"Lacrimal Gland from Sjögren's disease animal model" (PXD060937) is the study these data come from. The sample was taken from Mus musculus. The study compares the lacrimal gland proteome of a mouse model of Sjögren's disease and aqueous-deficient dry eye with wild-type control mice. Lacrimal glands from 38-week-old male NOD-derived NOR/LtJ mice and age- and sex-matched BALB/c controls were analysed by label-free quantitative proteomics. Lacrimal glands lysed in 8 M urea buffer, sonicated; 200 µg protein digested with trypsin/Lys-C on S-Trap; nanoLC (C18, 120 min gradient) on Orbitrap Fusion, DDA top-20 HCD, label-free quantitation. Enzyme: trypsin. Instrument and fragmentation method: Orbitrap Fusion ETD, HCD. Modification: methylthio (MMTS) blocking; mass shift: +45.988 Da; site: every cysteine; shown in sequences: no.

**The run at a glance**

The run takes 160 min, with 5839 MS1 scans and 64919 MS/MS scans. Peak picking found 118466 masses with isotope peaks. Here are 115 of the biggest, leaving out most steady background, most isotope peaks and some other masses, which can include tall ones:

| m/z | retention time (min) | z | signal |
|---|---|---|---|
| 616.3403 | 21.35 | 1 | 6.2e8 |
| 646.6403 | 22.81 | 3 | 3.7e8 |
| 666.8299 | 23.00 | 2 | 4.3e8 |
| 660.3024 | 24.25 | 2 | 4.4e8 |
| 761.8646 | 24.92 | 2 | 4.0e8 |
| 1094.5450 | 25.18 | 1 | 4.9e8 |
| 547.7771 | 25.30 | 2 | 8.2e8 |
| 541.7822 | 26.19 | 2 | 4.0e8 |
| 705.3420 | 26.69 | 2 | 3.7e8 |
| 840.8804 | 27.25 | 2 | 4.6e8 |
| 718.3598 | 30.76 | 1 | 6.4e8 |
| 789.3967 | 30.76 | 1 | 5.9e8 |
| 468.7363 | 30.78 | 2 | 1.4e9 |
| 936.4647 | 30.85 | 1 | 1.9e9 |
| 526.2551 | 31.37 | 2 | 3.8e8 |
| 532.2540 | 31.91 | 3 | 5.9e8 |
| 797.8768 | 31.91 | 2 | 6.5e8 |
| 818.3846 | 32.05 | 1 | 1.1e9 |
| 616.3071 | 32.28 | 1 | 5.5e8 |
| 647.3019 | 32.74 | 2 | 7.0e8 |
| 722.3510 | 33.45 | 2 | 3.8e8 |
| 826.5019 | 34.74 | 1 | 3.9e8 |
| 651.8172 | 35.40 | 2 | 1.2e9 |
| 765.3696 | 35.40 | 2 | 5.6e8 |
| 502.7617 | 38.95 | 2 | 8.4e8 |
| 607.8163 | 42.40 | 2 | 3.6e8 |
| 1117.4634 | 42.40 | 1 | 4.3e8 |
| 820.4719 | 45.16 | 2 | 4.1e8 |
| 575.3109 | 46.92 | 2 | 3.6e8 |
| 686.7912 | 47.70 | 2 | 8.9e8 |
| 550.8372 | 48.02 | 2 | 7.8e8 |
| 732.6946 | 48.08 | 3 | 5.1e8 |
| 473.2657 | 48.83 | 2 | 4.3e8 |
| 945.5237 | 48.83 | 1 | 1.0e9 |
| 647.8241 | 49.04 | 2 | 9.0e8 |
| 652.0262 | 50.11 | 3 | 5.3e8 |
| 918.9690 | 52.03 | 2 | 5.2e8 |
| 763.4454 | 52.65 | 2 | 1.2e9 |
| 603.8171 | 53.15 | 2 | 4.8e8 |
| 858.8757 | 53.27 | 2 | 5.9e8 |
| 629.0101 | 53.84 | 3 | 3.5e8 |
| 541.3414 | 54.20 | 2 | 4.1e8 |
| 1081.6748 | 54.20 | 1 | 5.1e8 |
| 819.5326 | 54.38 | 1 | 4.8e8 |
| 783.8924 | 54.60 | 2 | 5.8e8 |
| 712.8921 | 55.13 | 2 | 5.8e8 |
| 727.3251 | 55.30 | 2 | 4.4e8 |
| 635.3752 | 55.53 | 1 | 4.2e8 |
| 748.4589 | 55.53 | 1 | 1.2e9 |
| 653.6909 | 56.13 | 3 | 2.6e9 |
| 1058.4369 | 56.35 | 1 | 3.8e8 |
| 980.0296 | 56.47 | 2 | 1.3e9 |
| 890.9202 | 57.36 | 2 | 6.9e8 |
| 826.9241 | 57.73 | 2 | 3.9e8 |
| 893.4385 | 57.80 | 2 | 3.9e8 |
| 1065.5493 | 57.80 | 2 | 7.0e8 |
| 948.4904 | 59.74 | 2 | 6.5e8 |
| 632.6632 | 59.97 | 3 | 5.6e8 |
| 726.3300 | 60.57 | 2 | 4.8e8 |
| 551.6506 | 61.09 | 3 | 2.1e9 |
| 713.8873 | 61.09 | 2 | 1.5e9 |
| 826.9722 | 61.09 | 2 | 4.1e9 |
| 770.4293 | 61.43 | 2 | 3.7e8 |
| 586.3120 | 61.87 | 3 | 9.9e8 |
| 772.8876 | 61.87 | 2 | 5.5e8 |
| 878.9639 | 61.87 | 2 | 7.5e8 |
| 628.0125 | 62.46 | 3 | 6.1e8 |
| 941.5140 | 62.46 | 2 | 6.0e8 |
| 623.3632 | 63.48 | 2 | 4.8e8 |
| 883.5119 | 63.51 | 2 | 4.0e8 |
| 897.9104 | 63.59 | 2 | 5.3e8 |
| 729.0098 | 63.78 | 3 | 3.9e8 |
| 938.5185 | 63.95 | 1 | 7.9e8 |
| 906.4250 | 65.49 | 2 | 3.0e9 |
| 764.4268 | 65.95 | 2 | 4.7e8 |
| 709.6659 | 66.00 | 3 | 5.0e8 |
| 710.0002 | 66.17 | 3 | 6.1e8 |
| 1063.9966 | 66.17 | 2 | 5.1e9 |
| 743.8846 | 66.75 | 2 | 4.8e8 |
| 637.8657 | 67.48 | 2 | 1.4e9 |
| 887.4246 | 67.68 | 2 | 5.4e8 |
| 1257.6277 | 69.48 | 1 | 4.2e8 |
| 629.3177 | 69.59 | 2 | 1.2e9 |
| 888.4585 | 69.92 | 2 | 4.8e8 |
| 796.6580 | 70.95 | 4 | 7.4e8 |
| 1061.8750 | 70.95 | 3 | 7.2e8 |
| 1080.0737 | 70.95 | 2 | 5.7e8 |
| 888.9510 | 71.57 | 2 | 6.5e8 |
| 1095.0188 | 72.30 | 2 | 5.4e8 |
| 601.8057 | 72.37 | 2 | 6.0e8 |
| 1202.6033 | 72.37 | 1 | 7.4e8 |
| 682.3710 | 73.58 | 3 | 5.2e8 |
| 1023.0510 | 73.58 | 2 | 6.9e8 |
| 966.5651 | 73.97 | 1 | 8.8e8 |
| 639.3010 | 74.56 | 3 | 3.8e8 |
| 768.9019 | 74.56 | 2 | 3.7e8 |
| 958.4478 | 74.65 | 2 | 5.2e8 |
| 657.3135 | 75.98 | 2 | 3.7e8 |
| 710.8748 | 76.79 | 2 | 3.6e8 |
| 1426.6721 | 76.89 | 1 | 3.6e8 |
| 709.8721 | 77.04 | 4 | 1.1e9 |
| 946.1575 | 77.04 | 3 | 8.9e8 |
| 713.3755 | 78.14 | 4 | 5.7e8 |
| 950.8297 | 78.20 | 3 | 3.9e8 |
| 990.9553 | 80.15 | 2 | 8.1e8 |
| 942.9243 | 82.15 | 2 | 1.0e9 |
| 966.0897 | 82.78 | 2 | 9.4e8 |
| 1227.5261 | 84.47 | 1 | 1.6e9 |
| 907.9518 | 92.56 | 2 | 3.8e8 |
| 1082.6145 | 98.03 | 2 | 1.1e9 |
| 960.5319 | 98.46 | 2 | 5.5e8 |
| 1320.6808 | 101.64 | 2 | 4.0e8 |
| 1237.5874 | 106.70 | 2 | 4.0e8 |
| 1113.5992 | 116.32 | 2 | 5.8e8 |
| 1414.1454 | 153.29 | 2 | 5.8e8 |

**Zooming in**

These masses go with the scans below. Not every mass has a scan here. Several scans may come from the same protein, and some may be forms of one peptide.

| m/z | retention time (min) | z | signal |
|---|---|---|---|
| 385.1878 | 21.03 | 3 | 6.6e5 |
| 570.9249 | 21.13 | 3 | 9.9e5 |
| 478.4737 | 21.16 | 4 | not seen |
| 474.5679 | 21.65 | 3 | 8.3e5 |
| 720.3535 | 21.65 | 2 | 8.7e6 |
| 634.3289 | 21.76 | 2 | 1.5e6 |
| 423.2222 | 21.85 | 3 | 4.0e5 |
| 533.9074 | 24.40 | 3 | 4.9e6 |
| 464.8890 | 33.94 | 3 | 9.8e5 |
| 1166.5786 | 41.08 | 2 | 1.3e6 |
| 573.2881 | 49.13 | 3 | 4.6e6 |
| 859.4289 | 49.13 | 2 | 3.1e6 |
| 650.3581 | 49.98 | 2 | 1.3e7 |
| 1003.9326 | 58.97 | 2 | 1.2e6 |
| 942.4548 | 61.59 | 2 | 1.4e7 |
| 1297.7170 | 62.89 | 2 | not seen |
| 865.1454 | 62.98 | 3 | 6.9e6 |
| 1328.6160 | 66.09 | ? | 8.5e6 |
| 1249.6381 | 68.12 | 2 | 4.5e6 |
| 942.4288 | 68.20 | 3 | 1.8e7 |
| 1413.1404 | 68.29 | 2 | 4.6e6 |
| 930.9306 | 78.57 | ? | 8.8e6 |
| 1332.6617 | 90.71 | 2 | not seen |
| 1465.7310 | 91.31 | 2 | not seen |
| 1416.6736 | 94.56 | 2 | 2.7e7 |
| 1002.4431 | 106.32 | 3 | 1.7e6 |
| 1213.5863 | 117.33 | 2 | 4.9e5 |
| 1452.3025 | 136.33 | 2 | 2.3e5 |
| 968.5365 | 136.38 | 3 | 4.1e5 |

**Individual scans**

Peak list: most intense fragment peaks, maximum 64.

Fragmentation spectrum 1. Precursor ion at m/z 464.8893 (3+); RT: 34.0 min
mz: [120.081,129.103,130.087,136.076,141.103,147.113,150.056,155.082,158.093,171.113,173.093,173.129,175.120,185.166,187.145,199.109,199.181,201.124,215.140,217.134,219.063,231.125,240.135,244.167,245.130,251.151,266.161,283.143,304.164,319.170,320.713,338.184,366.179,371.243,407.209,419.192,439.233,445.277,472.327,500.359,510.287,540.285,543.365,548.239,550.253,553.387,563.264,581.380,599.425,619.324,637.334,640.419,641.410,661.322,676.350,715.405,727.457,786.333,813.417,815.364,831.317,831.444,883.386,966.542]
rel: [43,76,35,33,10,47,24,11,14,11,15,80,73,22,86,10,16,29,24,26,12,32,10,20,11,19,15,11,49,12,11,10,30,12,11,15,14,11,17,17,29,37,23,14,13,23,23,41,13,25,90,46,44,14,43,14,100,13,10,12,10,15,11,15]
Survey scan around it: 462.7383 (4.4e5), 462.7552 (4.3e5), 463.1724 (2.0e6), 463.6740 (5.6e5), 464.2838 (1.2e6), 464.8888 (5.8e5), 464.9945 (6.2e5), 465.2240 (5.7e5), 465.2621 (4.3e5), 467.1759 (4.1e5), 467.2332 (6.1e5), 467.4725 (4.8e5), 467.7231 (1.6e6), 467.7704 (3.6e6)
Fragment assignments: y1+ +R (175.120), y2+ +Y (338.184), y3+ +T (439.233), y4+ +T (540.285), y5+ +P (637.334), y5++ (319.170), y6+ +C (786.333), y7+ +P (883.386), b2+ +KH (266.161), b4+ +PF (510.287), y1-NH3+ (158.093), y5-H2O+ (619.324), F immonium (120.081), Y immonium (136.076)
Match: KHPFPCPTTYR [99%]

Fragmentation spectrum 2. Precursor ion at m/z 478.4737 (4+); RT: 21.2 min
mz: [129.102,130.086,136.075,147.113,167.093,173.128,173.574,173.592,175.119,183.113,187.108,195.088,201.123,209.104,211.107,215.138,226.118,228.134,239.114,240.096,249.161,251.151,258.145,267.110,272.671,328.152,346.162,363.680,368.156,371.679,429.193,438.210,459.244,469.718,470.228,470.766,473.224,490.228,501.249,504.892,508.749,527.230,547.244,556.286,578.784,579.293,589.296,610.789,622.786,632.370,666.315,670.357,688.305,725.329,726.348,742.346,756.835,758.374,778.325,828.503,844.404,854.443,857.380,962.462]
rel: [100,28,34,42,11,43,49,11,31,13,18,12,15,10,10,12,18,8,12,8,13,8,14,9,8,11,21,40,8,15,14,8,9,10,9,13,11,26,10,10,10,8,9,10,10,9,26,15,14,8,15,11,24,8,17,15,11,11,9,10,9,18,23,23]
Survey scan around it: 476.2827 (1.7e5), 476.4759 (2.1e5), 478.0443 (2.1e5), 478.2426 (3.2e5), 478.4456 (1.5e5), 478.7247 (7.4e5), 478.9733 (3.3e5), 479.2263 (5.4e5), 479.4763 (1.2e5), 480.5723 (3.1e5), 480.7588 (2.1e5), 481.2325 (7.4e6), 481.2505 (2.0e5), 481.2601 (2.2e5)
Fragment assignments: y1+ +R (175.119), y10++ (622.786), y11++ +M (688.305), y12++ +H (756.835), y12+++ (504.892), b2+ +TV (201.123), b2-H2O+ (183.113), a2+ (173.128)
Match: TVPTHMNDQNREEPSR [90%]

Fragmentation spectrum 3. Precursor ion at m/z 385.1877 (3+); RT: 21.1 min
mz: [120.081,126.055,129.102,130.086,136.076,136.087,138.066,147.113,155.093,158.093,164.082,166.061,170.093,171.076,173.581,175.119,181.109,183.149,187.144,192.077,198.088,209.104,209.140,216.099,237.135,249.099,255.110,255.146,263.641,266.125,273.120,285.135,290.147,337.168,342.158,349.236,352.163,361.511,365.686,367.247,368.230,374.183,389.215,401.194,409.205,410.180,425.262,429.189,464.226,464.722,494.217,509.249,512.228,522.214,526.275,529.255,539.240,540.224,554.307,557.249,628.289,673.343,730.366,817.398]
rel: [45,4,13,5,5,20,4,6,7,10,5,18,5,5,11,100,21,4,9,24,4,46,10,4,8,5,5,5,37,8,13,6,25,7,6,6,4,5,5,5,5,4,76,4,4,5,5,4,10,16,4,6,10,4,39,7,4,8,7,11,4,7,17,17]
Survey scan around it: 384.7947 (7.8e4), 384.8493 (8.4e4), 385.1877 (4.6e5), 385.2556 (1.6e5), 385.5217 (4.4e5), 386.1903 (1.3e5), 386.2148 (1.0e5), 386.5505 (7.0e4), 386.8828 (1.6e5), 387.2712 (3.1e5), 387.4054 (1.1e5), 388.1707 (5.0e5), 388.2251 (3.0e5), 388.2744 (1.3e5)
Fragment assignments: y1+ +R (175.119), y2+ +D (290.147), y3+ +V (389.215), y4+ +H (526.275), y4++ (263.641), y5+ +F (673.343), y6+ +G (730.366), y6++ (365.686), y7+ +S (817.398), y7++ (409.205), y9+++ +HQ (361.511), b2+ +AH (209.104), b6+ (628.289), y1-NH3+ (158.093), y2-NH3+ (273.120), y4-NH3+ (509.249), y8-H2O++ (464.226), y8-NH3++ (464.722), a2+ (181.109), internal QS-H2O (198.088), internal HV-CO (209.140), internal QS (216.099), internal HV (237.135), internal HQ (266.125), internal FH (285.135), internal GFH (342.158), internal HVD (352.163), internal HQSG (410.180), internal SGFH (429.189), F immonium (120.081)
Match: AHQSGFHVDR [99%]

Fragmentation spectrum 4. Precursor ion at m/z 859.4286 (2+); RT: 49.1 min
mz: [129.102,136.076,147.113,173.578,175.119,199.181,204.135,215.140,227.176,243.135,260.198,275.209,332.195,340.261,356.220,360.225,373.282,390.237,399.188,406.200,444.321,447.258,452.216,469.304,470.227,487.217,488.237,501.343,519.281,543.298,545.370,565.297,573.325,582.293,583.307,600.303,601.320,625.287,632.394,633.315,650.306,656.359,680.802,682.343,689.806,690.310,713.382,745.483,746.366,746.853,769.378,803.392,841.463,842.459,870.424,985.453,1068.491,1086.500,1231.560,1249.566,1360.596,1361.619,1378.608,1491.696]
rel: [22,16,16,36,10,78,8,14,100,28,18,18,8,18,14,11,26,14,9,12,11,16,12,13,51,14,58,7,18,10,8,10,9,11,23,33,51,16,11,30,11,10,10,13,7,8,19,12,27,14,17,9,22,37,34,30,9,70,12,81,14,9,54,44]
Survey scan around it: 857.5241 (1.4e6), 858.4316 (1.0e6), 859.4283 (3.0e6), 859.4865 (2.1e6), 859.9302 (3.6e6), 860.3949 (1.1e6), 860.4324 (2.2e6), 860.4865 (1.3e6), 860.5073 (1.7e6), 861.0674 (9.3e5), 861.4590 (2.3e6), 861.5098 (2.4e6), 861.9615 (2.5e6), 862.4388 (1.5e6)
Fragment assignments: y1+ +K (147.113), y2+ +K (275.209), y3+ +D (390.237), y4+ +E (519.281), y5+ +Y (682.343), y6+ +S (769.378), y7+ +T (870.424), y8+ +D (985.453), y9+ +T (1086.500), y10+ +Y (1249.566), y10++ (625.287), y11+ +E (1378.608), y11++ (689.806), y12+ +L (1491.696), b2+ +LL (227.176), b3+ +L (340.261), b4+ +E (469.304), y1-H2O+ (129.102), y9-H2O+ (1068.491), y10-H2O+ (1231.560), y11-H2O+ (1360.596), y11-H2O++ (680.802), a2+ (199.181), internal LE-CO (215.140), internal LE (243.135), internal LLE (356.220), internal LEY (406.200), Y immonium (136.076), y11++ 13C (690.310)
Match: LLLEYTDTSYEDKK [99%]

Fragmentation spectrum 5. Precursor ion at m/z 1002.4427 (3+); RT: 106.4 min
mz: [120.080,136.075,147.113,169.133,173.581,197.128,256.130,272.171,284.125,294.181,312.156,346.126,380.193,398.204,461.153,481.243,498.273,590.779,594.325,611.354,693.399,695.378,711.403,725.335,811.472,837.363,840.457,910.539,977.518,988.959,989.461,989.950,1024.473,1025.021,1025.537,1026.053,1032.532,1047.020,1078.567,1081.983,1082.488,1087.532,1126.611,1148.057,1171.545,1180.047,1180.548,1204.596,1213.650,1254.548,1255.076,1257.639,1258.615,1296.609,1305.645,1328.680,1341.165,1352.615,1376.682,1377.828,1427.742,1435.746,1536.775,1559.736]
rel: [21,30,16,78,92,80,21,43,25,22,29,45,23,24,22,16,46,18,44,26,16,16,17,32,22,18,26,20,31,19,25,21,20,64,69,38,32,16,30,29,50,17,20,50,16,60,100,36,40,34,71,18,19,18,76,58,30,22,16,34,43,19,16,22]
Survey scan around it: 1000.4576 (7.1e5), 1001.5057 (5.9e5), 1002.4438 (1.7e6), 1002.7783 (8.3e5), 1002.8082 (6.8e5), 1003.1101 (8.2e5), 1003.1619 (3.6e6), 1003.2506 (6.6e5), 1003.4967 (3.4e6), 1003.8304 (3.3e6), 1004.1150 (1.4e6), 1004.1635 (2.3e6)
Fragment assignments: y1+ +K (147.113), y5+ (594.325), y6+ +V (693.399), y7+ +F (840.457), y8+ +H (977.518), y9+ +T (1078.567), y12+ +EEV (1435.746), y13+ +T (1536.775), y17++ (988.959), y18++ +A (1024.473), y19++ +D (1081.983), y21++ +PV (1180.047), y22++ +C (1254.548), y24++ +PV (1352.615), y21-NH3++ (1171.545), b3-H2O+ (284.125), internal PVD (312.156), internal PVC (346.126), internal CPVD (461.153), F immonium (120.080), Y immonium (136.075), y17++ 13C (989.461), y19++ 13C (1082.488), y21++ 13C (1180.548)
Match: DSVPVCPVDASGCFTEEVTHFVGQYVK [99%]

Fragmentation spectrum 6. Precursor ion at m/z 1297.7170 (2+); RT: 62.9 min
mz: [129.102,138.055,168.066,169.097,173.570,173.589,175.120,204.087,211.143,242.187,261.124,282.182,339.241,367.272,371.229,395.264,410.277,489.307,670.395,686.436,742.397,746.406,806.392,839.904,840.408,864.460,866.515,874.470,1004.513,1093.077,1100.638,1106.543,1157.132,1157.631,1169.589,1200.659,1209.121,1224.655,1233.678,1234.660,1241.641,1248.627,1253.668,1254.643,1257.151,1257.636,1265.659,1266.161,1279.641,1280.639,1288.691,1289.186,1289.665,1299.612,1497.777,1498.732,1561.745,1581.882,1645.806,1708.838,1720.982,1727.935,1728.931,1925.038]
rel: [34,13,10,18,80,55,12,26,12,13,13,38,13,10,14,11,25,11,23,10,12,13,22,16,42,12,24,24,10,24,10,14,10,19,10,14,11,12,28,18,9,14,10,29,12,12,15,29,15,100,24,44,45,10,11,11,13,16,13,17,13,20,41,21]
Fragment assignments: y4+ (489.307), y6+ +EQ (746.406), y7+ +Q (874.470), y9+ +LI (1100.638), y15+ (1728.931), y17+ +PV (1925.038), y19++ +PY (1093.077), y20++ +K (1157.132), b2+ +AP (169.097), b3+ +L (282.182), b4+ +K (410.277), b6+ +PY (670.395), b8+ +PV (866.515), b16+ (1720.982), b22++ (1224.655), y1-H2O+ (129.102), y2-H2O+ (242.187), y3-NH3+ (371.229), y22-NH3++ (1253.668), p-H2O++ (1288.691), p-NH3++ (1289.186), internal PLK (339.241), y20++ 13C (1157.631)
Match: APLKPYPVPTSDN(+0.98)ILIQEQTQLK [80%]; else APLKPYPVPTSDNILIQEQTQLK isolated at M+1 [10%]

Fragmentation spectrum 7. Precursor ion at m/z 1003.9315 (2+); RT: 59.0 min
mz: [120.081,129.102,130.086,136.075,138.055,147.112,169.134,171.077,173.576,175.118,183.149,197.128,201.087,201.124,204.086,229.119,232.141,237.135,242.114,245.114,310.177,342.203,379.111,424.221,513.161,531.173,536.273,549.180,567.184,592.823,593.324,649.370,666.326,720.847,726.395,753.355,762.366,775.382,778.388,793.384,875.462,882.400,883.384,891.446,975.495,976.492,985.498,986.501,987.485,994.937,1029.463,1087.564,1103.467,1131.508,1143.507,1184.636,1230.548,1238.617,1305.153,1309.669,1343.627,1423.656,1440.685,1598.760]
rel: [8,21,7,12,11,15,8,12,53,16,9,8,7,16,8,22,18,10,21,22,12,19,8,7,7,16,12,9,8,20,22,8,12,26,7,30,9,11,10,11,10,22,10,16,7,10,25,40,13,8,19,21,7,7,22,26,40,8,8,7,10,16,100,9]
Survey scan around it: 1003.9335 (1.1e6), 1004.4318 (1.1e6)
Fragment assignments: y1+ +K (147.112), y2+ +Y (310.177), y3+ +N (424.221), y5+ +NQ (666.326), y6+ +S (753.355), y7+ +E (882.400), y8+ +F (1029.463), y9+ +N (1143.507), y10+ +S (1230.548), y11+ +L (1343.627), y12+ +P (1440.685), y12++ (720.847), y14+ +GT (1598.760), b6+ (567.184), y1-H2O+ (129.102), y1-NH3+ (130.086), y12-NH3+ (1423.656), y13-H2O++ (762.366), b2-H2O+ (171.077), b3-H2O+ (242.114), b6-H2O+ (549.180), p-H2O++ (994.937), internal LS (201.124), internal TACG (379.111), F immonium (120.081), Y immonium (136.075)
Match: STACGTPLSNFESNQNYK [99%]

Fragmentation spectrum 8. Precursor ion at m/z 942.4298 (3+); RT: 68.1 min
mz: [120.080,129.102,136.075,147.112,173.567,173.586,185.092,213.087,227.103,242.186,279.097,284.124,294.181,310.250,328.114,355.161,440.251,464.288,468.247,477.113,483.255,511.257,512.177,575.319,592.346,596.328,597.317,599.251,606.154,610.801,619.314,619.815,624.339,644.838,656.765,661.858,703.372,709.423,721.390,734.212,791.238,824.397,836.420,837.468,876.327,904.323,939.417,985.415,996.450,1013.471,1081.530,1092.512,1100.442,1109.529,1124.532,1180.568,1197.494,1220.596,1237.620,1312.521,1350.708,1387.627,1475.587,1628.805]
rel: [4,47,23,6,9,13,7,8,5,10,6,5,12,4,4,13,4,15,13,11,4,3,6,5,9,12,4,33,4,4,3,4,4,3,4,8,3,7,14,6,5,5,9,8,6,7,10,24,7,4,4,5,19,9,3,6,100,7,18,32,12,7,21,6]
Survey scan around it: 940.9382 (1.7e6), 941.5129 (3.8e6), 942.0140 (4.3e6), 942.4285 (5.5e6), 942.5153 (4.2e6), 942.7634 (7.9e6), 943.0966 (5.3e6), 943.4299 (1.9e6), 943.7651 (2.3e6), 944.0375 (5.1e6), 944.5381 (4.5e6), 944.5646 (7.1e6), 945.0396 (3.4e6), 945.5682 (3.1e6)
Fragment assignments: y1+ +K (147.112), y2+ +F (294.181), y4+ +GL (464.288), y5+ +Q (592.346), y6+ +E (721.390), y7+ +D (836.420), y8+ +C (985.415), y9+ +D (1100.442), y10+ +P (1197.494), y10++ (599.251), y11+ +D (1312.521), y11++ (656.765), y12+ +Y (1475.587), b2+ +IK (242.186), b7+ (709.423), b12+ (1237.620), b12++ (619.314), b13+ +L (1350.708), b15+ +YD (1628.805), y1-H2O+ (129.102), y5-NH3+ (575.319), y6-H2O+ (703.372), b12-NH3+ (1220.596), b12-NH3++ (610.801), internal DP-CO (185.092), internal DP (213.087), internal PE (227.103), internal YD (279.097), internal PEG (284.124), internal DPD (328.114), internal PEGA (355.161), internal PEGAI (468.247), internal DPDC (477.113), internal PDCDE (606.154), internal PDCDEQ (734.212), F immonium (120.080), Y immonium (136.075), b12++ 13C (619.815)
Match: IKPEGAIQNNDGLYDPDCDEQGLFK [99%]

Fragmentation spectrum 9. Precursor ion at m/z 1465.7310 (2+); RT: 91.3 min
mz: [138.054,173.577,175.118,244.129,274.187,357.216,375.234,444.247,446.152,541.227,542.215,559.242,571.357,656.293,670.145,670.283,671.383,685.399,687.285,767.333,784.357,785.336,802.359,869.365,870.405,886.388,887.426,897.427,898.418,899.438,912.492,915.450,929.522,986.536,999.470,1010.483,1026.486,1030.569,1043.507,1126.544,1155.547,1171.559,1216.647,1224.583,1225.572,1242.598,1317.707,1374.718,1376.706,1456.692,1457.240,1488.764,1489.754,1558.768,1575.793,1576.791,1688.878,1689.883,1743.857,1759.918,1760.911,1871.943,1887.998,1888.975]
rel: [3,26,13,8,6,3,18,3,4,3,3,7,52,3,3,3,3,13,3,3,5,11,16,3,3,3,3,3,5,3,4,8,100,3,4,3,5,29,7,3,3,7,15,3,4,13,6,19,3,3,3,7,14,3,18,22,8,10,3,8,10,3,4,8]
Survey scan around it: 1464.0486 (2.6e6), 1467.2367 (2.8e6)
Fragment assignments: y1+ +R (175.118), y2+ +V (274.187), y3+ +T (375.234), y5+ +PV (571.357), y6+ +N (685.399), y8+ +PF (929.522), y9+ +T (1030.569), y10+ +W (1216.647), y11+ +T (1317.707), y12+ +G (1374.718), y13+ +N (1488.764), y14+ +S (1575.793), y15+ +L (1688.878), y16+ +A (1759.918), b3+ +SGV (244.129), b4+ +I (357.216), b5+ +S (444.247), b8+ +DNE (802.359), b9+ +L (915.450), b10+ +Q (1043.507), b11+ +Q (1171.559), b12+ +A (1242.598), y8-NH3+ (912.492), y14-NH3+ (1558.768), b7-NH3+ (656.293), b8-NH3+ (785.336), b9-H2O+ (897.427), b9-NH3+ (898.418), b12-H2O+ (1224.583), b12-NH3+ (1225.572), internal SDNE (446.152), y14+ 13C (1576.791), y15+ 13C (1689.883), y16+ 13C (1760.911)
Match: SGVISDNELQQALSNGTWTPFNPVTVR [99%]

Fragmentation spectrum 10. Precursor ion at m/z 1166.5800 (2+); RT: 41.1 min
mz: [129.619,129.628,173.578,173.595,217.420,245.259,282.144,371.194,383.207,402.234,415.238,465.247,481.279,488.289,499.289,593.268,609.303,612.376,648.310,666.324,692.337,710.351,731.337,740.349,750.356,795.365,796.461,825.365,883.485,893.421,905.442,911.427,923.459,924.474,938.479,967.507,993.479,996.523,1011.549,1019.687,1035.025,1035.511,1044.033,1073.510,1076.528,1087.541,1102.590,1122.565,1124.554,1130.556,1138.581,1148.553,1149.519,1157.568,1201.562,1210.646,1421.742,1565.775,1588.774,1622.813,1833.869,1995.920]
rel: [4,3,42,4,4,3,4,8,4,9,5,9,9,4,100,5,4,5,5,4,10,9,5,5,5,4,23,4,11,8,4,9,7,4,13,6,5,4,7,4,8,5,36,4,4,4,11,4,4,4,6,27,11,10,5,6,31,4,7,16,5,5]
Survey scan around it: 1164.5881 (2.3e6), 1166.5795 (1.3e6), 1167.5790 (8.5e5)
Fragment assignments: y4+ (402.234), y5+ +P (499.289), y6+ +L (612.376), y8+ +PS (796.461), y9+ +S (883.485), y11+ +GA (1011.549), y14+ +GAA (1210.646), y17+ +PGG (1421.742), y19+ +GS (1565.775), y20+ +G (1622.813), y23++ +PGV (938.479), y26++ +PGG (1044.033), y27++ +S (1087.541), b9+ (710.351), b12+ +GGS (911.427), b24+ (1833.869), y5-H2O+ (481.279), y26-H2O++ (1035.025), y26-NH3++ (1035.511), b8-H2O+ (593.268), b9-H2O+ (692.337), b12-H2O+ (893.421), p-H2O++ (1157.568), internal PPS (282.144), internal PGGPGV (465.247)
Match: TGSPGGPGVGGSPGGGAAGASPSLPPSAK [90%]

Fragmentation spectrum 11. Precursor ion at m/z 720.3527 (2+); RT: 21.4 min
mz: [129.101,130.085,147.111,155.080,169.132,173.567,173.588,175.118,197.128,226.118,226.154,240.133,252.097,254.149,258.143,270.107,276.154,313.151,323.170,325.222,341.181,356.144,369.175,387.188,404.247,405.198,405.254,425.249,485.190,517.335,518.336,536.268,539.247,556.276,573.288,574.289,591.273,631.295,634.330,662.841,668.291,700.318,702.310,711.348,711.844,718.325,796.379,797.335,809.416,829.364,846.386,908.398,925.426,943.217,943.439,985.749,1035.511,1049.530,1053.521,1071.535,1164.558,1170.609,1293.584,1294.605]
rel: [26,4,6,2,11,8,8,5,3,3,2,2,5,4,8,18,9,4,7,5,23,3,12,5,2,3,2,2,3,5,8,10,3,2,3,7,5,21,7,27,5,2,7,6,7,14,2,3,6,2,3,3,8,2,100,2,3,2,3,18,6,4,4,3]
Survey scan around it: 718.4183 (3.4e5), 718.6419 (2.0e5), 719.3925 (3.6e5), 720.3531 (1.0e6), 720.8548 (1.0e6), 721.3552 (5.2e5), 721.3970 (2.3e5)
Fragment assignments: y1+ +K (147.111), y2+ +E (276.154), y3+ +E (405.198), y5+ +PE (631.295), y6+ +S (718.325), y7+ +Q (846.386), y8+ +P (943.439), y9+ +K (1071.535), y9++ (536.268), y10+ +V (1170.609), y11++ +P (634.330), y12++ +G (662.841), b3+ +DGP (270.107), b4+ +V (369.175), b8+ (809.416), b10+ +PE (1035.511), b11+ +E (1164.558), b12+ +E (1293.584), y1-H2O+ (129.101), y1-NH3+ (130.085), y2-H2O+ (258.143), y3-H2O+ (387.188), y6-H2O+ (700.318), y7-NH3+ (829.364), y8-H2O+ (925.426), y9-H2O+ (1053.521), b3-H2O+ (252.097), a4+ (341.181), p-H2O++ (711.348), p-NH3++ (711.844), internal GP (155.080), internal PV-CO (169.132), internal PV (197.128), internal PQ (226.118), internal KP (226.154), internal GPV (254.149), internal PQS (313.151), internal PVK (325.222), internal PEE (356.144), internal PEEE (485.190), internal PQSPE (539.247), internal PQSPEE (668.291)
Match: DGPVKPQSPEEEK [99%]

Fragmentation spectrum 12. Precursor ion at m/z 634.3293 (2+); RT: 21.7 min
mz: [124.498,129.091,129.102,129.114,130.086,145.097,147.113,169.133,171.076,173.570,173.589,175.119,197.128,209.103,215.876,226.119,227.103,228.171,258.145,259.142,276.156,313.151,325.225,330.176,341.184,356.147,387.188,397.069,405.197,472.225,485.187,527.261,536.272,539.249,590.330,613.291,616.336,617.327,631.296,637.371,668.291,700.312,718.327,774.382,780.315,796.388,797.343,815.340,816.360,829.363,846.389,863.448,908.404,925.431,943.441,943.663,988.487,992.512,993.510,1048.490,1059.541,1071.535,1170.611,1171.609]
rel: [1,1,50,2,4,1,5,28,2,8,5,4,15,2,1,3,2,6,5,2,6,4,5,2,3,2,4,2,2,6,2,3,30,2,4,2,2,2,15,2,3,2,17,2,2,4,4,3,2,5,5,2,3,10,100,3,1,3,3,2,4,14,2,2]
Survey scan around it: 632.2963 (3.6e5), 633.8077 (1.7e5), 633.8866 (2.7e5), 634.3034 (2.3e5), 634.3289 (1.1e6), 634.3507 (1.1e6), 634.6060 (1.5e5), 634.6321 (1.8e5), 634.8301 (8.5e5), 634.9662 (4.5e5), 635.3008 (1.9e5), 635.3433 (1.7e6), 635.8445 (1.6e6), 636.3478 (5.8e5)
Against scan 11, the neutral mass is about 172.05 Da lighter. Recurring here: scan 11's y3+, y5+, y6+, y7+, y8+, y9+, y9++ and y10+. Shifted by that mass: that scan's b4+ to 197.128 (b2+ here), b8+ to 637.371 (b6+ here), b11+ to 992.512 (b9+ here).
Fragment assignments: y1+ +K (147.113), y2+ +E (276.156), y3+ +E (405.197), y5+ +PE (631.296), y6+ +S (718.327), y7+ +Q (846.389), y8+ +P (943.441), y8++ (472.225), y9+ +K (1071.535), y9++ (536.272), y10+ +V (1170.611), b2+ +PV (197.128), b3+ +K (325.225), b6+ +PQS (637.371), b9+ +PEE (992.512), y1-H2O+ (129.102), y1-NH3+ (130.086), y2-H2O+ (258.145), y3-H2O+ (387.188), y5-H2O+ (613.291), y6-H2O+ (700.312), y7-NH3+ (829.363), y8-H2O+ (925.431), y9-H2O++ (527.261), a2+ (169.133), internal PQ (226.119), internal PE (227.103), internal VK (228.171), internal PQS (313.151), internal PEE (356.147), internal PEEE (485.187), internal PQSPE (539.249), internal PQSPEE (668.291), b9+ 13C (993.510), y10+ 13C (1171.609)
Match: PVKPQSPEEEK [99%]

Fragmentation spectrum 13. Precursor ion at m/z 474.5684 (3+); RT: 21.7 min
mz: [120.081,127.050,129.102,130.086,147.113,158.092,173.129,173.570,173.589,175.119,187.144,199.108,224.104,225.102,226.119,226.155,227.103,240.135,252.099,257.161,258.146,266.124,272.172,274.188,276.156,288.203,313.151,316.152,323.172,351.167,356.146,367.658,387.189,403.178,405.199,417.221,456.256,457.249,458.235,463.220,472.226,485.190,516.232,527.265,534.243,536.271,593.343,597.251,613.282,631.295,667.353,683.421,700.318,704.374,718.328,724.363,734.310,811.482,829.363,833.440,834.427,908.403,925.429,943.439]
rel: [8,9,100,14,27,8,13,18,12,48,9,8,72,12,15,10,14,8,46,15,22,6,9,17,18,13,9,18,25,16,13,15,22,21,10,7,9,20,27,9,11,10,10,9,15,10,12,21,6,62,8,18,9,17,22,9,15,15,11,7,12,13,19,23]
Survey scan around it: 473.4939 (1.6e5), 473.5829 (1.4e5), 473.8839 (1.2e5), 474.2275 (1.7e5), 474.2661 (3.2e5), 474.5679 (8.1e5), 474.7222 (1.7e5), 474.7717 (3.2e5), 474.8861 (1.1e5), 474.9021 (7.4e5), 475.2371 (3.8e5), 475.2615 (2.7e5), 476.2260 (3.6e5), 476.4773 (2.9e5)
Compared with scan 11, the neutral mass is about 18.01 Da lighter. Shared peaks include that scan's y1+, y2+, y3+, y5+, y6+, y8+ and y9++. Shifted by that mass: scan 11's b3+ to 252.099, b4+ to 351.167.
Fragment assignments: y1+ +K (147.113), y2+ +E (276.156), y3+ +E (405.199), y4+ +E (534.243), y5+ +P (631.295), y5++ (316.152), y6+ +S (718.328), y8+ +PQ (943.439), y8++ (472.226), y9++ +K (536.271), b3+ +D(-18.01)GP (252.099), b4+ +V (351.167), b5++ +K (240.135), b7+ +PQ (704.374), y1-H2O+ (129.102), y1-NH3+ (130.086), y2-H2O+ (258.146), y3-H2O+ (387.189), y4-H2O+ (516.232), y5-H2O+ (613.282), y6-H2O+ (700.318), y7-NH3+ (829.363), y8-H2O+ (925.429), y8-H2O++ (463.220), y9-H2O++ (527.265), a2+ (127.050), a3+ (224.104), a4+ (323.172), internal PE-CO (199.108), internal PQ (226.119), internal KP (226.155), internal PE (227.103), internal PQS (313.151), internal PEE (356.146), internal PEEE (485.190)
Match: D(-18.01)GPVKPQSPEEEK [85%]; else something unlisted [15%]

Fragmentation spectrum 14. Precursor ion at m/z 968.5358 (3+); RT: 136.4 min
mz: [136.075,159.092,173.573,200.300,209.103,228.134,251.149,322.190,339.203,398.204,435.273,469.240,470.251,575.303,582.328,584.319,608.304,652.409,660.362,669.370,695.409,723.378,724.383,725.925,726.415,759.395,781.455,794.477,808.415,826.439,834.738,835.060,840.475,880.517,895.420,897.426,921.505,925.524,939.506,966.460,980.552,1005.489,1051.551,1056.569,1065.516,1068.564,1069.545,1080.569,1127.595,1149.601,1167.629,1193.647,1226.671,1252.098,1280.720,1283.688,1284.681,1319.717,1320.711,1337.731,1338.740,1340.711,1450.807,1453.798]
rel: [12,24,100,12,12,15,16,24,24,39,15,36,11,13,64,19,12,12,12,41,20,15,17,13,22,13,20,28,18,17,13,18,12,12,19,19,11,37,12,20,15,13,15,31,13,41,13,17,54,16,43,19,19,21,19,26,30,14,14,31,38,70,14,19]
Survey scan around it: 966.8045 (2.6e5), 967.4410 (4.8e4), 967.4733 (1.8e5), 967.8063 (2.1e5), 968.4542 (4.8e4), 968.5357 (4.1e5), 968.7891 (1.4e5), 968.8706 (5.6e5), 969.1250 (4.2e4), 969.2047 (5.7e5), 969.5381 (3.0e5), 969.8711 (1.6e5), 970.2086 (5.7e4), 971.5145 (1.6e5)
Fragment assignments: y3+ +HLE (398.204), y4+ +A (469.240), y5+ +I (582.328), y6+ +L (695.409), y7+ +V (794.477), y8+ +M (925.524), y9+ +M (1056.569), y10+ +A (1127.595), y11+ +V (1226.671), y12+ +G (1283.688), y13+ +G (1340.711), y14+ +L (1453.798), b8+ (826.439), b9+ +L (939.506), b10+ +E (1068.564), b11+ +V (1167.629), b12+ +L (1280.720), b13+ +G (1337.731), b14+ +L (1450.807), y6-H2O++ (339.203), b6-H2O+ (608.304), b8-H2O+ (808.415), b9-H2O+ (921.505), b10-NH3+ (1051.551), b11-H2O+ (1149.601), b13-H2O+ (1319.717), b13-NH3+ (1320.711), internal AH (209.103), internal LGG (228.134), internal HL (251.149), internal IAH (322.190), internal LIAH (435.273), internal PLQSLL (652.409), y12+ 13C (1284.681), b13+ 13C (1338.740)
Match: EASPLQSLLEVLGLLGGVAMMVLIAHLE [99%]

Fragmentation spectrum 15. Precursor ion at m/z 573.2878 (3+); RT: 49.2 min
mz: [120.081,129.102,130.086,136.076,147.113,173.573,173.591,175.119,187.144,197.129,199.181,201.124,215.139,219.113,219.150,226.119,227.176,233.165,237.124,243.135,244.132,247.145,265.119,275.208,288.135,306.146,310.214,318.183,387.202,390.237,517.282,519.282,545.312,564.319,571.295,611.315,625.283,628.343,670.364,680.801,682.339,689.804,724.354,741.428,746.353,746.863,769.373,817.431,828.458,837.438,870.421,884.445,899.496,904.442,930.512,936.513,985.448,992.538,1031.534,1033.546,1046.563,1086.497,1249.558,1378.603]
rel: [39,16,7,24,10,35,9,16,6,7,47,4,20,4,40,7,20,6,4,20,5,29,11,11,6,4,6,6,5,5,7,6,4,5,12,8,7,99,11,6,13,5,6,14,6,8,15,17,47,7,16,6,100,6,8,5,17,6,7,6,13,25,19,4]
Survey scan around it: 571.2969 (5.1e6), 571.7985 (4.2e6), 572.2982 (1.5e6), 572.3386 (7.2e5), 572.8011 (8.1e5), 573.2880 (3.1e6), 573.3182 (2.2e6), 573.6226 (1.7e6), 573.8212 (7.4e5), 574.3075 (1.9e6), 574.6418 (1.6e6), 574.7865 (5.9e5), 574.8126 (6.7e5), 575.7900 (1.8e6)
Same neutral mass as scan 4, at another charge and at about the same time. Shared peaks include that scan's y6+, y7+, y8+, y9+, y10+, y10++, y11+ and y11++.
Fragment assignments: y1+ +K (147.113), y2+ +K (275.208), y3+ +D (390.237), y4+ +E (519.282), y5+ +Y (682.339), y6+ +S (769.373), y7+ +T (870.421), y8+ +D (985.448), y9+ +T (1086.497), y10+ +Y (1249.558), y10++ (625.283), y11+ +E (1378.603), y11++ (689.804), y12++ +L (746.353), b2+ +LL (227.176), y1-H2O+ (129.102), y1-NH3+ (130.086), y11-H2O++ (680.801), a2+ (199.181), Y immonium (136.076)
Match: LLLEYTDTSYEDKK [99%]
Likely interfering peptide: VFASLPQVER (2+, m/z 573.32): y1+ (175.119), b2+ (247.145), b3+ (318.183), y5+ (628.343), y6+ (741.428), y7+ (828.458), y8+ (899.496), y9+ (1046.563)

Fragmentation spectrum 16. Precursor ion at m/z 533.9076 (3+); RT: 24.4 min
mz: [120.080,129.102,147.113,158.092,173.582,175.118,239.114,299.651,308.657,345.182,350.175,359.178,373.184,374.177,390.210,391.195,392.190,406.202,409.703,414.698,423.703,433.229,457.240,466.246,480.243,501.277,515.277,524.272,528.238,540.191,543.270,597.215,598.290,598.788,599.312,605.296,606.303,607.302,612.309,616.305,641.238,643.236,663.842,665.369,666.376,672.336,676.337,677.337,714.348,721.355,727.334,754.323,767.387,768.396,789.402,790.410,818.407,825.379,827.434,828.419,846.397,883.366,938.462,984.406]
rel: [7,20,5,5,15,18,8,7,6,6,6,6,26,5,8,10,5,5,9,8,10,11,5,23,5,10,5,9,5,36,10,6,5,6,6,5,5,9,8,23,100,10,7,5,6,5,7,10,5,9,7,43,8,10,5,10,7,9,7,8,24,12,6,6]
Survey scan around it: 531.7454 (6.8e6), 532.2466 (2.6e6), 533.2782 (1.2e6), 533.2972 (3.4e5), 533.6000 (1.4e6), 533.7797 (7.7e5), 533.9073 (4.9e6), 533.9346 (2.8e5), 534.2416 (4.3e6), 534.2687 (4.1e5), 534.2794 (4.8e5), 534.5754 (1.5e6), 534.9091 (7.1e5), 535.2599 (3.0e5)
Fragment assignments: y1+ +R (175.118), y3+ +SE (391.195), y4+ +C (540.191), y5+ +T (641.238), y6+ +I (754.323), y7+ +E (883.366), y8+ +T (984.406), b3+ +RTD (373.184), b4+ +K (501.277), b5+ +D (616.305), b5++ (308.657), b6++ +T (359.178), b7+ +E (846.397), b7++ (423.703), b8++ +I (480.243), y1-NH3+ (158.092), b5-H2O+ (598.290), b5-H2O++ (299.651), b6-H2O++ (350.175), b7-H2O++ (414.698), a7+ (818.407), p-NH3+++ (528.238)
Match: RTDKDTEITCSER [99%]

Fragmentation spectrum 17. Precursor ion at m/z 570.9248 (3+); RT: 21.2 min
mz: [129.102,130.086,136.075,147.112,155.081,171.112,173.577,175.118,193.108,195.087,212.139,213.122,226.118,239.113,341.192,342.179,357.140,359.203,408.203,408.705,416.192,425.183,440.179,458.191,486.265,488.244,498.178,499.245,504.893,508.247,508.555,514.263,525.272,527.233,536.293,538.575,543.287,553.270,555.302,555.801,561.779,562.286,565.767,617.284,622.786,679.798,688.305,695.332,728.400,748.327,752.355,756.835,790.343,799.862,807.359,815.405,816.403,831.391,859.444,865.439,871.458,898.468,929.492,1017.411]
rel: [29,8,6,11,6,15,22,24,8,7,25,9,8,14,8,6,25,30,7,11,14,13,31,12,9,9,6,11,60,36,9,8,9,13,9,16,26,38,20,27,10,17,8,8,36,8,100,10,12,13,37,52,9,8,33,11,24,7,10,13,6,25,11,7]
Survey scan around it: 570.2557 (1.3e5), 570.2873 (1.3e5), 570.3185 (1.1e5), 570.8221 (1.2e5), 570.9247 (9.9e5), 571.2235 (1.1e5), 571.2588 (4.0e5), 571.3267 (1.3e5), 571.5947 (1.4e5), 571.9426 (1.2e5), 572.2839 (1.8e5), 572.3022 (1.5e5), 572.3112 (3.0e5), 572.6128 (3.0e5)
Relative to scan 2, the neutral mass is about 200.11 Da lighter. The peaks in common include scan 2's y1+, y10++, y11++, y12++ and y12+++.
Fragment assignments: y1+ +R (175.118), y3+ +PS (359.203), y4+ +E (488.244), y5+ +E (617.284), y8++ +QNR (508.247), y9++ +D (565.767), y10++ +N (622.786), y11++ +M (688.305), y12++ +H (756.835), y12+++ (504.893), y13++ +T (807.359), y13+++ (538.575), y3-H2O+ (341.192), y3-NH3+ (342.179), y8-H2O++ (499.245), y11-NH3++ (679.798), y12-NH3++ (748.327), a2+ (171.112), internal HMND (498.178)
Match: PTHMNDQNREEPSR [99%]

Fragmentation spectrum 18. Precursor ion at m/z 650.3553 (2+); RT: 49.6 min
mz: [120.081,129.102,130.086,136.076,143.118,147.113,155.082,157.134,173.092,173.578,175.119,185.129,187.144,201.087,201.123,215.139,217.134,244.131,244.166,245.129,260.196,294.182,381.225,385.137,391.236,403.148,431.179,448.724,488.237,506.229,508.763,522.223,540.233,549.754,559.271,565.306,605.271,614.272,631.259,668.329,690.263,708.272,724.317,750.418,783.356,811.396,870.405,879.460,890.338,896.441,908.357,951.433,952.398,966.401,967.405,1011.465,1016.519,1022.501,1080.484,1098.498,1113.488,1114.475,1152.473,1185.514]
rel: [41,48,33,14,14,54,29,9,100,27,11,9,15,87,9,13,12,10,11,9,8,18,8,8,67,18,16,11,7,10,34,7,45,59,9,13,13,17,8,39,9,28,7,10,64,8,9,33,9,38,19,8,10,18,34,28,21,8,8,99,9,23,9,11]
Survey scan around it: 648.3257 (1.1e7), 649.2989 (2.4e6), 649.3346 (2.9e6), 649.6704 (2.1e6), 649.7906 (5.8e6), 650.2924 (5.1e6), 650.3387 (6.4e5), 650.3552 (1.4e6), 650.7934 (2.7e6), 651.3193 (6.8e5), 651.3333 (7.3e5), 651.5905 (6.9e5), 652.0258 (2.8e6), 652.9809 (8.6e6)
Fragment assignments: y1+ +K (147.113), y2+ +L (260.196), y6+ (750.418), y7+ +E (879.460), y8+ +H (1016.519), y8++ (508.763), y9++ +L (565.306), y1-H2O+ (129.102), y1-NH3+ (130.086), b9-H2O+ (1022.501), a2+ (143.118), F immonium (120.081)
Match: GILHENFQTLK [99%]

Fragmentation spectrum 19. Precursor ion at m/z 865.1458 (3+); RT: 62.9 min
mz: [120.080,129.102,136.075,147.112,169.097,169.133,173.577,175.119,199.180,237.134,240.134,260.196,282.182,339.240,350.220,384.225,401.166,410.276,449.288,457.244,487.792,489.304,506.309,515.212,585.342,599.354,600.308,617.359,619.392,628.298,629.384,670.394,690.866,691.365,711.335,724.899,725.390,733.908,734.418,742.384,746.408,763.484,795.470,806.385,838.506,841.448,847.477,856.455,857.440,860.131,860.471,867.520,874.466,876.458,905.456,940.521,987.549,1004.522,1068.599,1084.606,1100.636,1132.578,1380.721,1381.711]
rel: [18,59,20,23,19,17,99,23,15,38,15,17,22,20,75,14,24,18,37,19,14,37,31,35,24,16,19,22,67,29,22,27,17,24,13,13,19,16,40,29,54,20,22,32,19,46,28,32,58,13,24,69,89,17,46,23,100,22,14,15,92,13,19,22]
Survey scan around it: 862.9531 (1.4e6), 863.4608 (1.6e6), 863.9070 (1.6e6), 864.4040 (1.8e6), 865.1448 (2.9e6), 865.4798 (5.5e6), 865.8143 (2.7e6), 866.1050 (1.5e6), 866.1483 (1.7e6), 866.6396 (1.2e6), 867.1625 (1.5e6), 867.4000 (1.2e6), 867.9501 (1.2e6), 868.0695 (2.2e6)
Fragment assignments: y1+ +K (147.112), y2+ +L (260.196), y4+ +TQ (489.304), y5+ +Q (617.359), y6+ +E (746.408), y7+ +Q (874.466), y8+ +I (987.549), y9+ +L (1100.636), b2+ +AP (169.097), b3+ +L (282.182), b4+ +K (410.276), b6+ +PY (670.394), b7++ +P (384.225), b13+ (1380.721), b13++ (690.866), b16++ +ILI (860.471), y1-H2O+ (129.102), y5-H2O+ (599.354), y7-H2O+ (856.455), y7-NH3+ (857.440), internal PLK (339.240), internal PTSD (401.166), internal PYPV (457.244), internal PTSDN (515.212), internal PTSDNI (628.298), Y immonium (136.075), b13++ 13C (691.365)
Match: APLKPYPVPTSDNILIQEQTQLK [99%]
Likely interfering peptide: EKPLALYAFSNNNQVVNQM(+15.99)LER (3+, m/z 865.44): y1+ (175.119), y6+ (806.385), y7+ (905.456), y8+ (1004.522), y9+ (1132.578)

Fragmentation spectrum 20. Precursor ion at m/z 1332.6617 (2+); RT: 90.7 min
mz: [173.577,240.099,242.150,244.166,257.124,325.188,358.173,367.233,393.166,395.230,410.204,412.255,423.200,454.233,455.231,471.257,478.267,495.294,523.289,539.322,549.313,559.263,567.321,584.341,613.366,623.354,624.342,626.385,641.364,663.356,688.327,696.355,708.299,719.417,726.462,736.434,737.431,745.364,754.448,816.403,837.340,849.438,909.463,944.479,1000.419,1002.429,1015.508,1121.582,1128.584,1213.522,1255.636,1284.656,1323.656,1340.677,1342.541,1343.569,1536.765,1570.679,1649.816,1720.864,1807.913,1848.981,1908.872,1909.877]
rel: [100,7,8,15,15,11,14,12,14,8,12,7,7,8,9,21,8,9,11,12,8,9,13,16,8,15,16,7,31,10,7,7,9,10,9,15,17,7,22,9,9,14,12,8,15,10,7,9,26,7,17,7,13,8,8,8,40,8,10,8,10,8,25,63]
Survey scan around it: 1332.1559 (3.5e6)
Fragment assignments: y4+ (549.313), y5+ +N (663.356), y6+ +W (849.438), y12+ (1536.765), y14+ +AL (1720.864), y21++ (1121.582), y25++ (1255.636), b6+ (423.200), b10+ (745.364), b11+ +A (816.403), b14+ +GAA (1015.508), b15+ +L (1128.584), b17+ +PD (1340.677), b8-H2O+ (559.263), p-H2O++ (1323.656), internal LPDQ (454.233), internal PDQSFL (688.327)
Match: PGPGGGPGPAAGAALPDQSFLWNVFQR [90%]

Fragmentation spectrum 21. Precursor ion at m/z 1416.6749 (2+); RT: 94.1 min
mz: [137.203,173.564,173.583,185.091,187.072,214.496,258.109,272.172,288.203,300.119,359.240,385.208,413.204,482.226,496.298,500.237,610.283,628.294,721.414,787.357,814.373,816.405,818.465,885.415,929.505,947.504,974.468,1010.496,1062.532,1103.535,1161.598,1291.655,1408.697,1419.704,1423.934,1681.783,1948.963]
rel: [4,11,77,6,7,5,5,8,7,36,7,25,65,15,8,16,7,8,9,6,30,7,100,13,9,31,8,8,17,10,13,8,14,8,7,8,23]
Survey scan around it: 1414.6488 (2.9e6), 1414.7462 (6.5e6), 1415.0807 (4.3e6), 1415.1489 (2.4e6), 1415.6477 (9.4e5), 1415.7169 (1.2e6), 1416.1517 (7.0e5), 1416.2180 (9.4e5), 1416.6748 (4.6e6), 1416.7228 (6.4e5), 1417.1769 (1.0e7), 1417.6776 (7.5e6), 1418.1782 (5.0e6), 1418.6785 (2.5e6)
Fragment assignments: y2+ +LR (288.203), y3+ +A (359.240), y4+ +H (496.298), y6+ +PQ (721.414), y7+ +P (818.465), y8+ +E (947.504), y9+ +D (1062.532), y10+ +V (1161.598), y17++ (974.468), b2+ +(+42.01)-AA (185.091), b3+ +D (300.119), b4+ +I (413.204), b5+ +S (500.237), b6+ +Q (628.294), b7+ +W (814.373), b8+ +A (885.415), y8-H2O+ (929.505), b5-H2O+ (482.226), b6-H2O+ (610.283), a4+ (385.208), internal AD (187.072), internal QE (258.109)
Match: (+42.01)-AADISQWAGPLCLQEVDEPPQHALR [99%]

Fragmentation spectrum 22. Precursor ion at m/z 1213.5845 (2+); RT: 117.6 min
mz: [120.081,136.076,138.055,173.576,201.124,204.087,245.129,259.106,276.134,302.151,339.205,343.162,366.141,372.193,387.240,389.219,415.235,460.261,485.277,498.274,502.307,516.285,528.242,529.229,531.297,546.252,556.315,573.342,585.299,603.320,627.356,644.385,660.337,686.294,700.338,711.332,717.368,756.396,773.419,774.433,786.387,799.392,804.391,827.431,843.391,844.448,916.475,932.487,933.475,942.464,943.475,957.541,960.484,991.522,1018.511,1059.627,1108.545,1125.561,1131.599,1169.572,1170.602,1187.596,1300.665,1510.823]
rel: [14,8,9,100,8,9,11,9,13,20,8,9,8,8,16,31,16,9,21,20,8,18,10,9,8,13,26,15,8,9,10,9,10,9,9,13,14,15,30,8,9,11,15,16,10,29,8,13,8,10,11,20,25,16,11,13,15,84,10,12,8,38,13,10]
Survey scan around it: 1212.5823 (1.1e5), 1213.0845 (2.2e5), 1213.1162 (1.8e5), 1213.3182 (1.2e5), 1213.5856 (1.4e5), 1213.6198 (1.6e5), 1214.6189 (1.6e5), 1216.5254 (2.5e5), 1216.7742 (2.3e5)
Fragment assignments: none
Match: unknown

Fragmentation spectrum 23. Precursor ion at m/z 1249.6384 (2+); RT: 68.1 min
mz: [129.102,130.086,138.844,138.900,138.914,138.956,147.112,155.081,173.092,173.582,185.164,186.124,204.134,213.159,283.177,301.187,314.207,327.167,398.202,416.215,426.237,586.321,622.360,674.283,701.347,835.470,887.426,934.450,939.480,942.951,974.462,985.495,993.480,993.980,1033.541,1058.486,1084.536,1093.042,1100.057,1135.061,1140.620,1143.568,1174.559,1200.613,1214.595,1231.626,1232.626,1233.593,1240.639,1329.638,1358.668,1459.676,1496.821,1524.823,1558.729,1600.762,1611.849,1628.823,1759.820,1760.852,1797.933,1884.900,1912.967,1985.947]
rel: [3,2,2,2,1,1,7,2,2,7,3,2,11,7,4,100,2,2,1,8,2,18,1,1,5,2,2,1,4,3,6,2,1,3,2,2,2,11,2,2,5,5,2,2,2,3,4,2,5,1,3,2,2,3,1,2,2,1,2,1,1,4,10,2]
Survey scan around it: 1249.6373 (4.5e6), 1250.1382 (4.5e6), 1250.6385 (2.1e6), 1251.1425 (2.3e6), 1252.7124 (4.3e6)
Fragment assignments: y1+ +K (147.112), y2+ +G (204.134), y3+ +P (301.187), y4+ +D (416.215), y6+ +GL (586.321), y7+ +D (701.347), y8+ +W (887.426), y9+ +S (974.462), y11+ +SI (1174.559), y13+ +PS (1358.668), y15+ +NR (1628.823), y16+ +M (1759.820), y18++ +QV (993.980), y20++ +PT (1093.042), y21++ +T (1143.568), b2+ +VL (213.159), b3+ +T (314.207), b10+ (1140.620), b14+ (1524.823), b15+ +S (1611.849), b16+ +W (1797.933), b17+ +D (1912.967), b18++ +G (985.495), y1-H2O+ (129.102), y1-NH3+ (130.086), y2-H2O+ (186.124), y3-H2O+ (283.177), y4-H2O+ (398.202), y20-NH3++ (1084.536), y21-NH3++ (1135.061), b6-H2O+ (622.360), b19-NH3++ (1033.541), a2+ (185.164), a14+ (1496.821), p-H2O++ (1240.639), internal PG (155.081), internal PTQ (327.167), internal PTQV (426.237)
Match: VLTPTQVMNRPSSISWDGLDPGK [99%]

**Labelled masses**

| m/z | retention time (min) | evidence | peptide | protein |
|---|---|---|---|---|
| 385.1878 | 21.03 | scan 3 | AHQSGFHVDR | Iars1 |
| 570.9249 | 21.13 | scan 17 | PTHMNDQNREEPSR | Alg9 |
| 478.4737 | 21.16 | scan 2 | TVPTHMNDQNREEPSR | Alg9 |
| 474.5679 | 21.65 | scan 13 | D(-18.01)GPVKPQSPEEEK | Slc39a7 |
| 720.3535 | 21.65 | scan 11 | DGPVKPQSPEEEK | Slc39a7 |
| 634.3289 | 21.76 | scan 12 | PVKPQSPEEEK | Slc39a7 |
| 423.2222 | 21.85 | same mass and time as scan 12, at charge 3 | PVKPQSPEEEK | Slc39a7 |
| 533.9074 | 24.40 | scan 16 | RTDKDTEITCSER | Epcam |
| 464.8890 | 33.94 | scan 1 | KHPFPCPTTYR | Por |
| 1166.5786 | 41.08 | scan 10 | TGSPGGPGVGGSPGGGAAGASPSLPPSAK | Dync1li1 |
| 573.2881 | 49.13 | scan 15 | LLLEYTDTSYEDKK | Gstm2 |
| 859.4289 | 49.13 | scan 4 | LLLEYTDTSYEDKK | Gstm2 |
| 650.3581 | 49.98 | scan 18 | GILHENFQTLK | Dync1li1 |
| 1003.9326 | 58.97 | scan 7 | STACGTPLSNFESNQNYK | Iars1 |
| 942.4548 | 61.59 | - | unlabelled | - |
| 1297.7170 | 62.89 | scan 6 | APLKPYPVPTSDN(+0.98)ILIQEQTQLK (uncertain) | Iars1 |
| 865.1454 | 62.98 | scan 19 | APLKPYPVPTSDNILIQEQTQLK | Iars1 |
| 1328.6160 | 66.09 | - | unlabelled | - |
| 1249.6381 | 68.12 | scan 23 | VLTPTQVMNRPSSISWDGLDPGK | Pebp1 |
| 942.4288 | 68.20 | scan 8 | IKPEGAIQNNDGLYDPDCDEQGLFK | Epcam |
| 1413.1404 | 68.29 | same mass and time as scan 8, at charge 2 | IKPEGAIQNNDGLYDPDCDEQGLFK | Epcam |
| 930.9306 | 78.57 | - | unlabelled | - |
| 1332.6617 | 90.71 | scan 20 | PGPGGGPGPAAGAALPDQSFLWNVFQR | Pdcd6 |
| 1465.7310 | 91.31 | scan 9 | SGVISDNELQQALSNGTWTPFNPVTVR | Pdcd6 |
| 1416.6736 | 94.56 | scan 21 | (+42.01)-AADISQWAGPLCLQEVDEPPQHALR | Pebp1 |
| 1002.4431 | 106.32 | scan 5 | DSVPVCPVDASGCFTEEVTHFVGQYVK | Iars1 |
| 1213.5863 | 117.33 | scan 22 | unlabelled | - |
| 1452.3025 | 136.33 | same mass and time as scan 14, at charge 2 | EASPLQSLLEVLGLLGGVAMMVLIAHLE | Slc39a7 |
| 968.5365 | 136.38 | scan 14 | EASPLQSLLEVLGLLGGVAMMVLIAHLE | Slc39a7 |

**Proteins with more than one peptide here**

- Scans 2 and 17: 2 peptides of Alpha-1,2-mannosyltransferase ALG9 (Alg9, Q8VDI9). These scans cover residues 511-526 of its 611 residues.
- Scans 3, 5, 6, 7 and 19: 4 peptides of Isoleucine--tRNA ligase, cytoplasmic (Iars1, Q8BU30). These scans cover residues 72-81, 182-199, 345-371 and 1039-1061 of its 1262 residues.
- Scans 8 and 16: 2 peptides of Epithelial cell adhesion molecule (Epcam, Q99JW5). These scans cover residues 82-106 and 126-138 of its 315 residues.
- Scans 9 and 20: 2 peptides of Programmed cell death protein 6 (Pdcd6, P12815). These scans cover residues 8-34 and 40-66 of its 191 residues.
- Scans 10 and 18: 2 peptides of Cytoplasmic dynein 1 light intermediate chain 1 (Dync1li1, Q8R1Q8). These scans cover residues 334-344 and 456-484 of its 523 residues.
- Scans 11, 12, 13 and 14: 3 peptides of Zinc transporter SLC39A7 (Slc39a7, Q31125). These scans cover residues 305-317 and 449-476 of its 476 residues.
- Scans 21 and 23: 2 peptides of Phosphatidylethanolamine-binding protein 1 (Pebp1, P70296). These scans cover residues 2-26 and 40-62 of its 187 residues.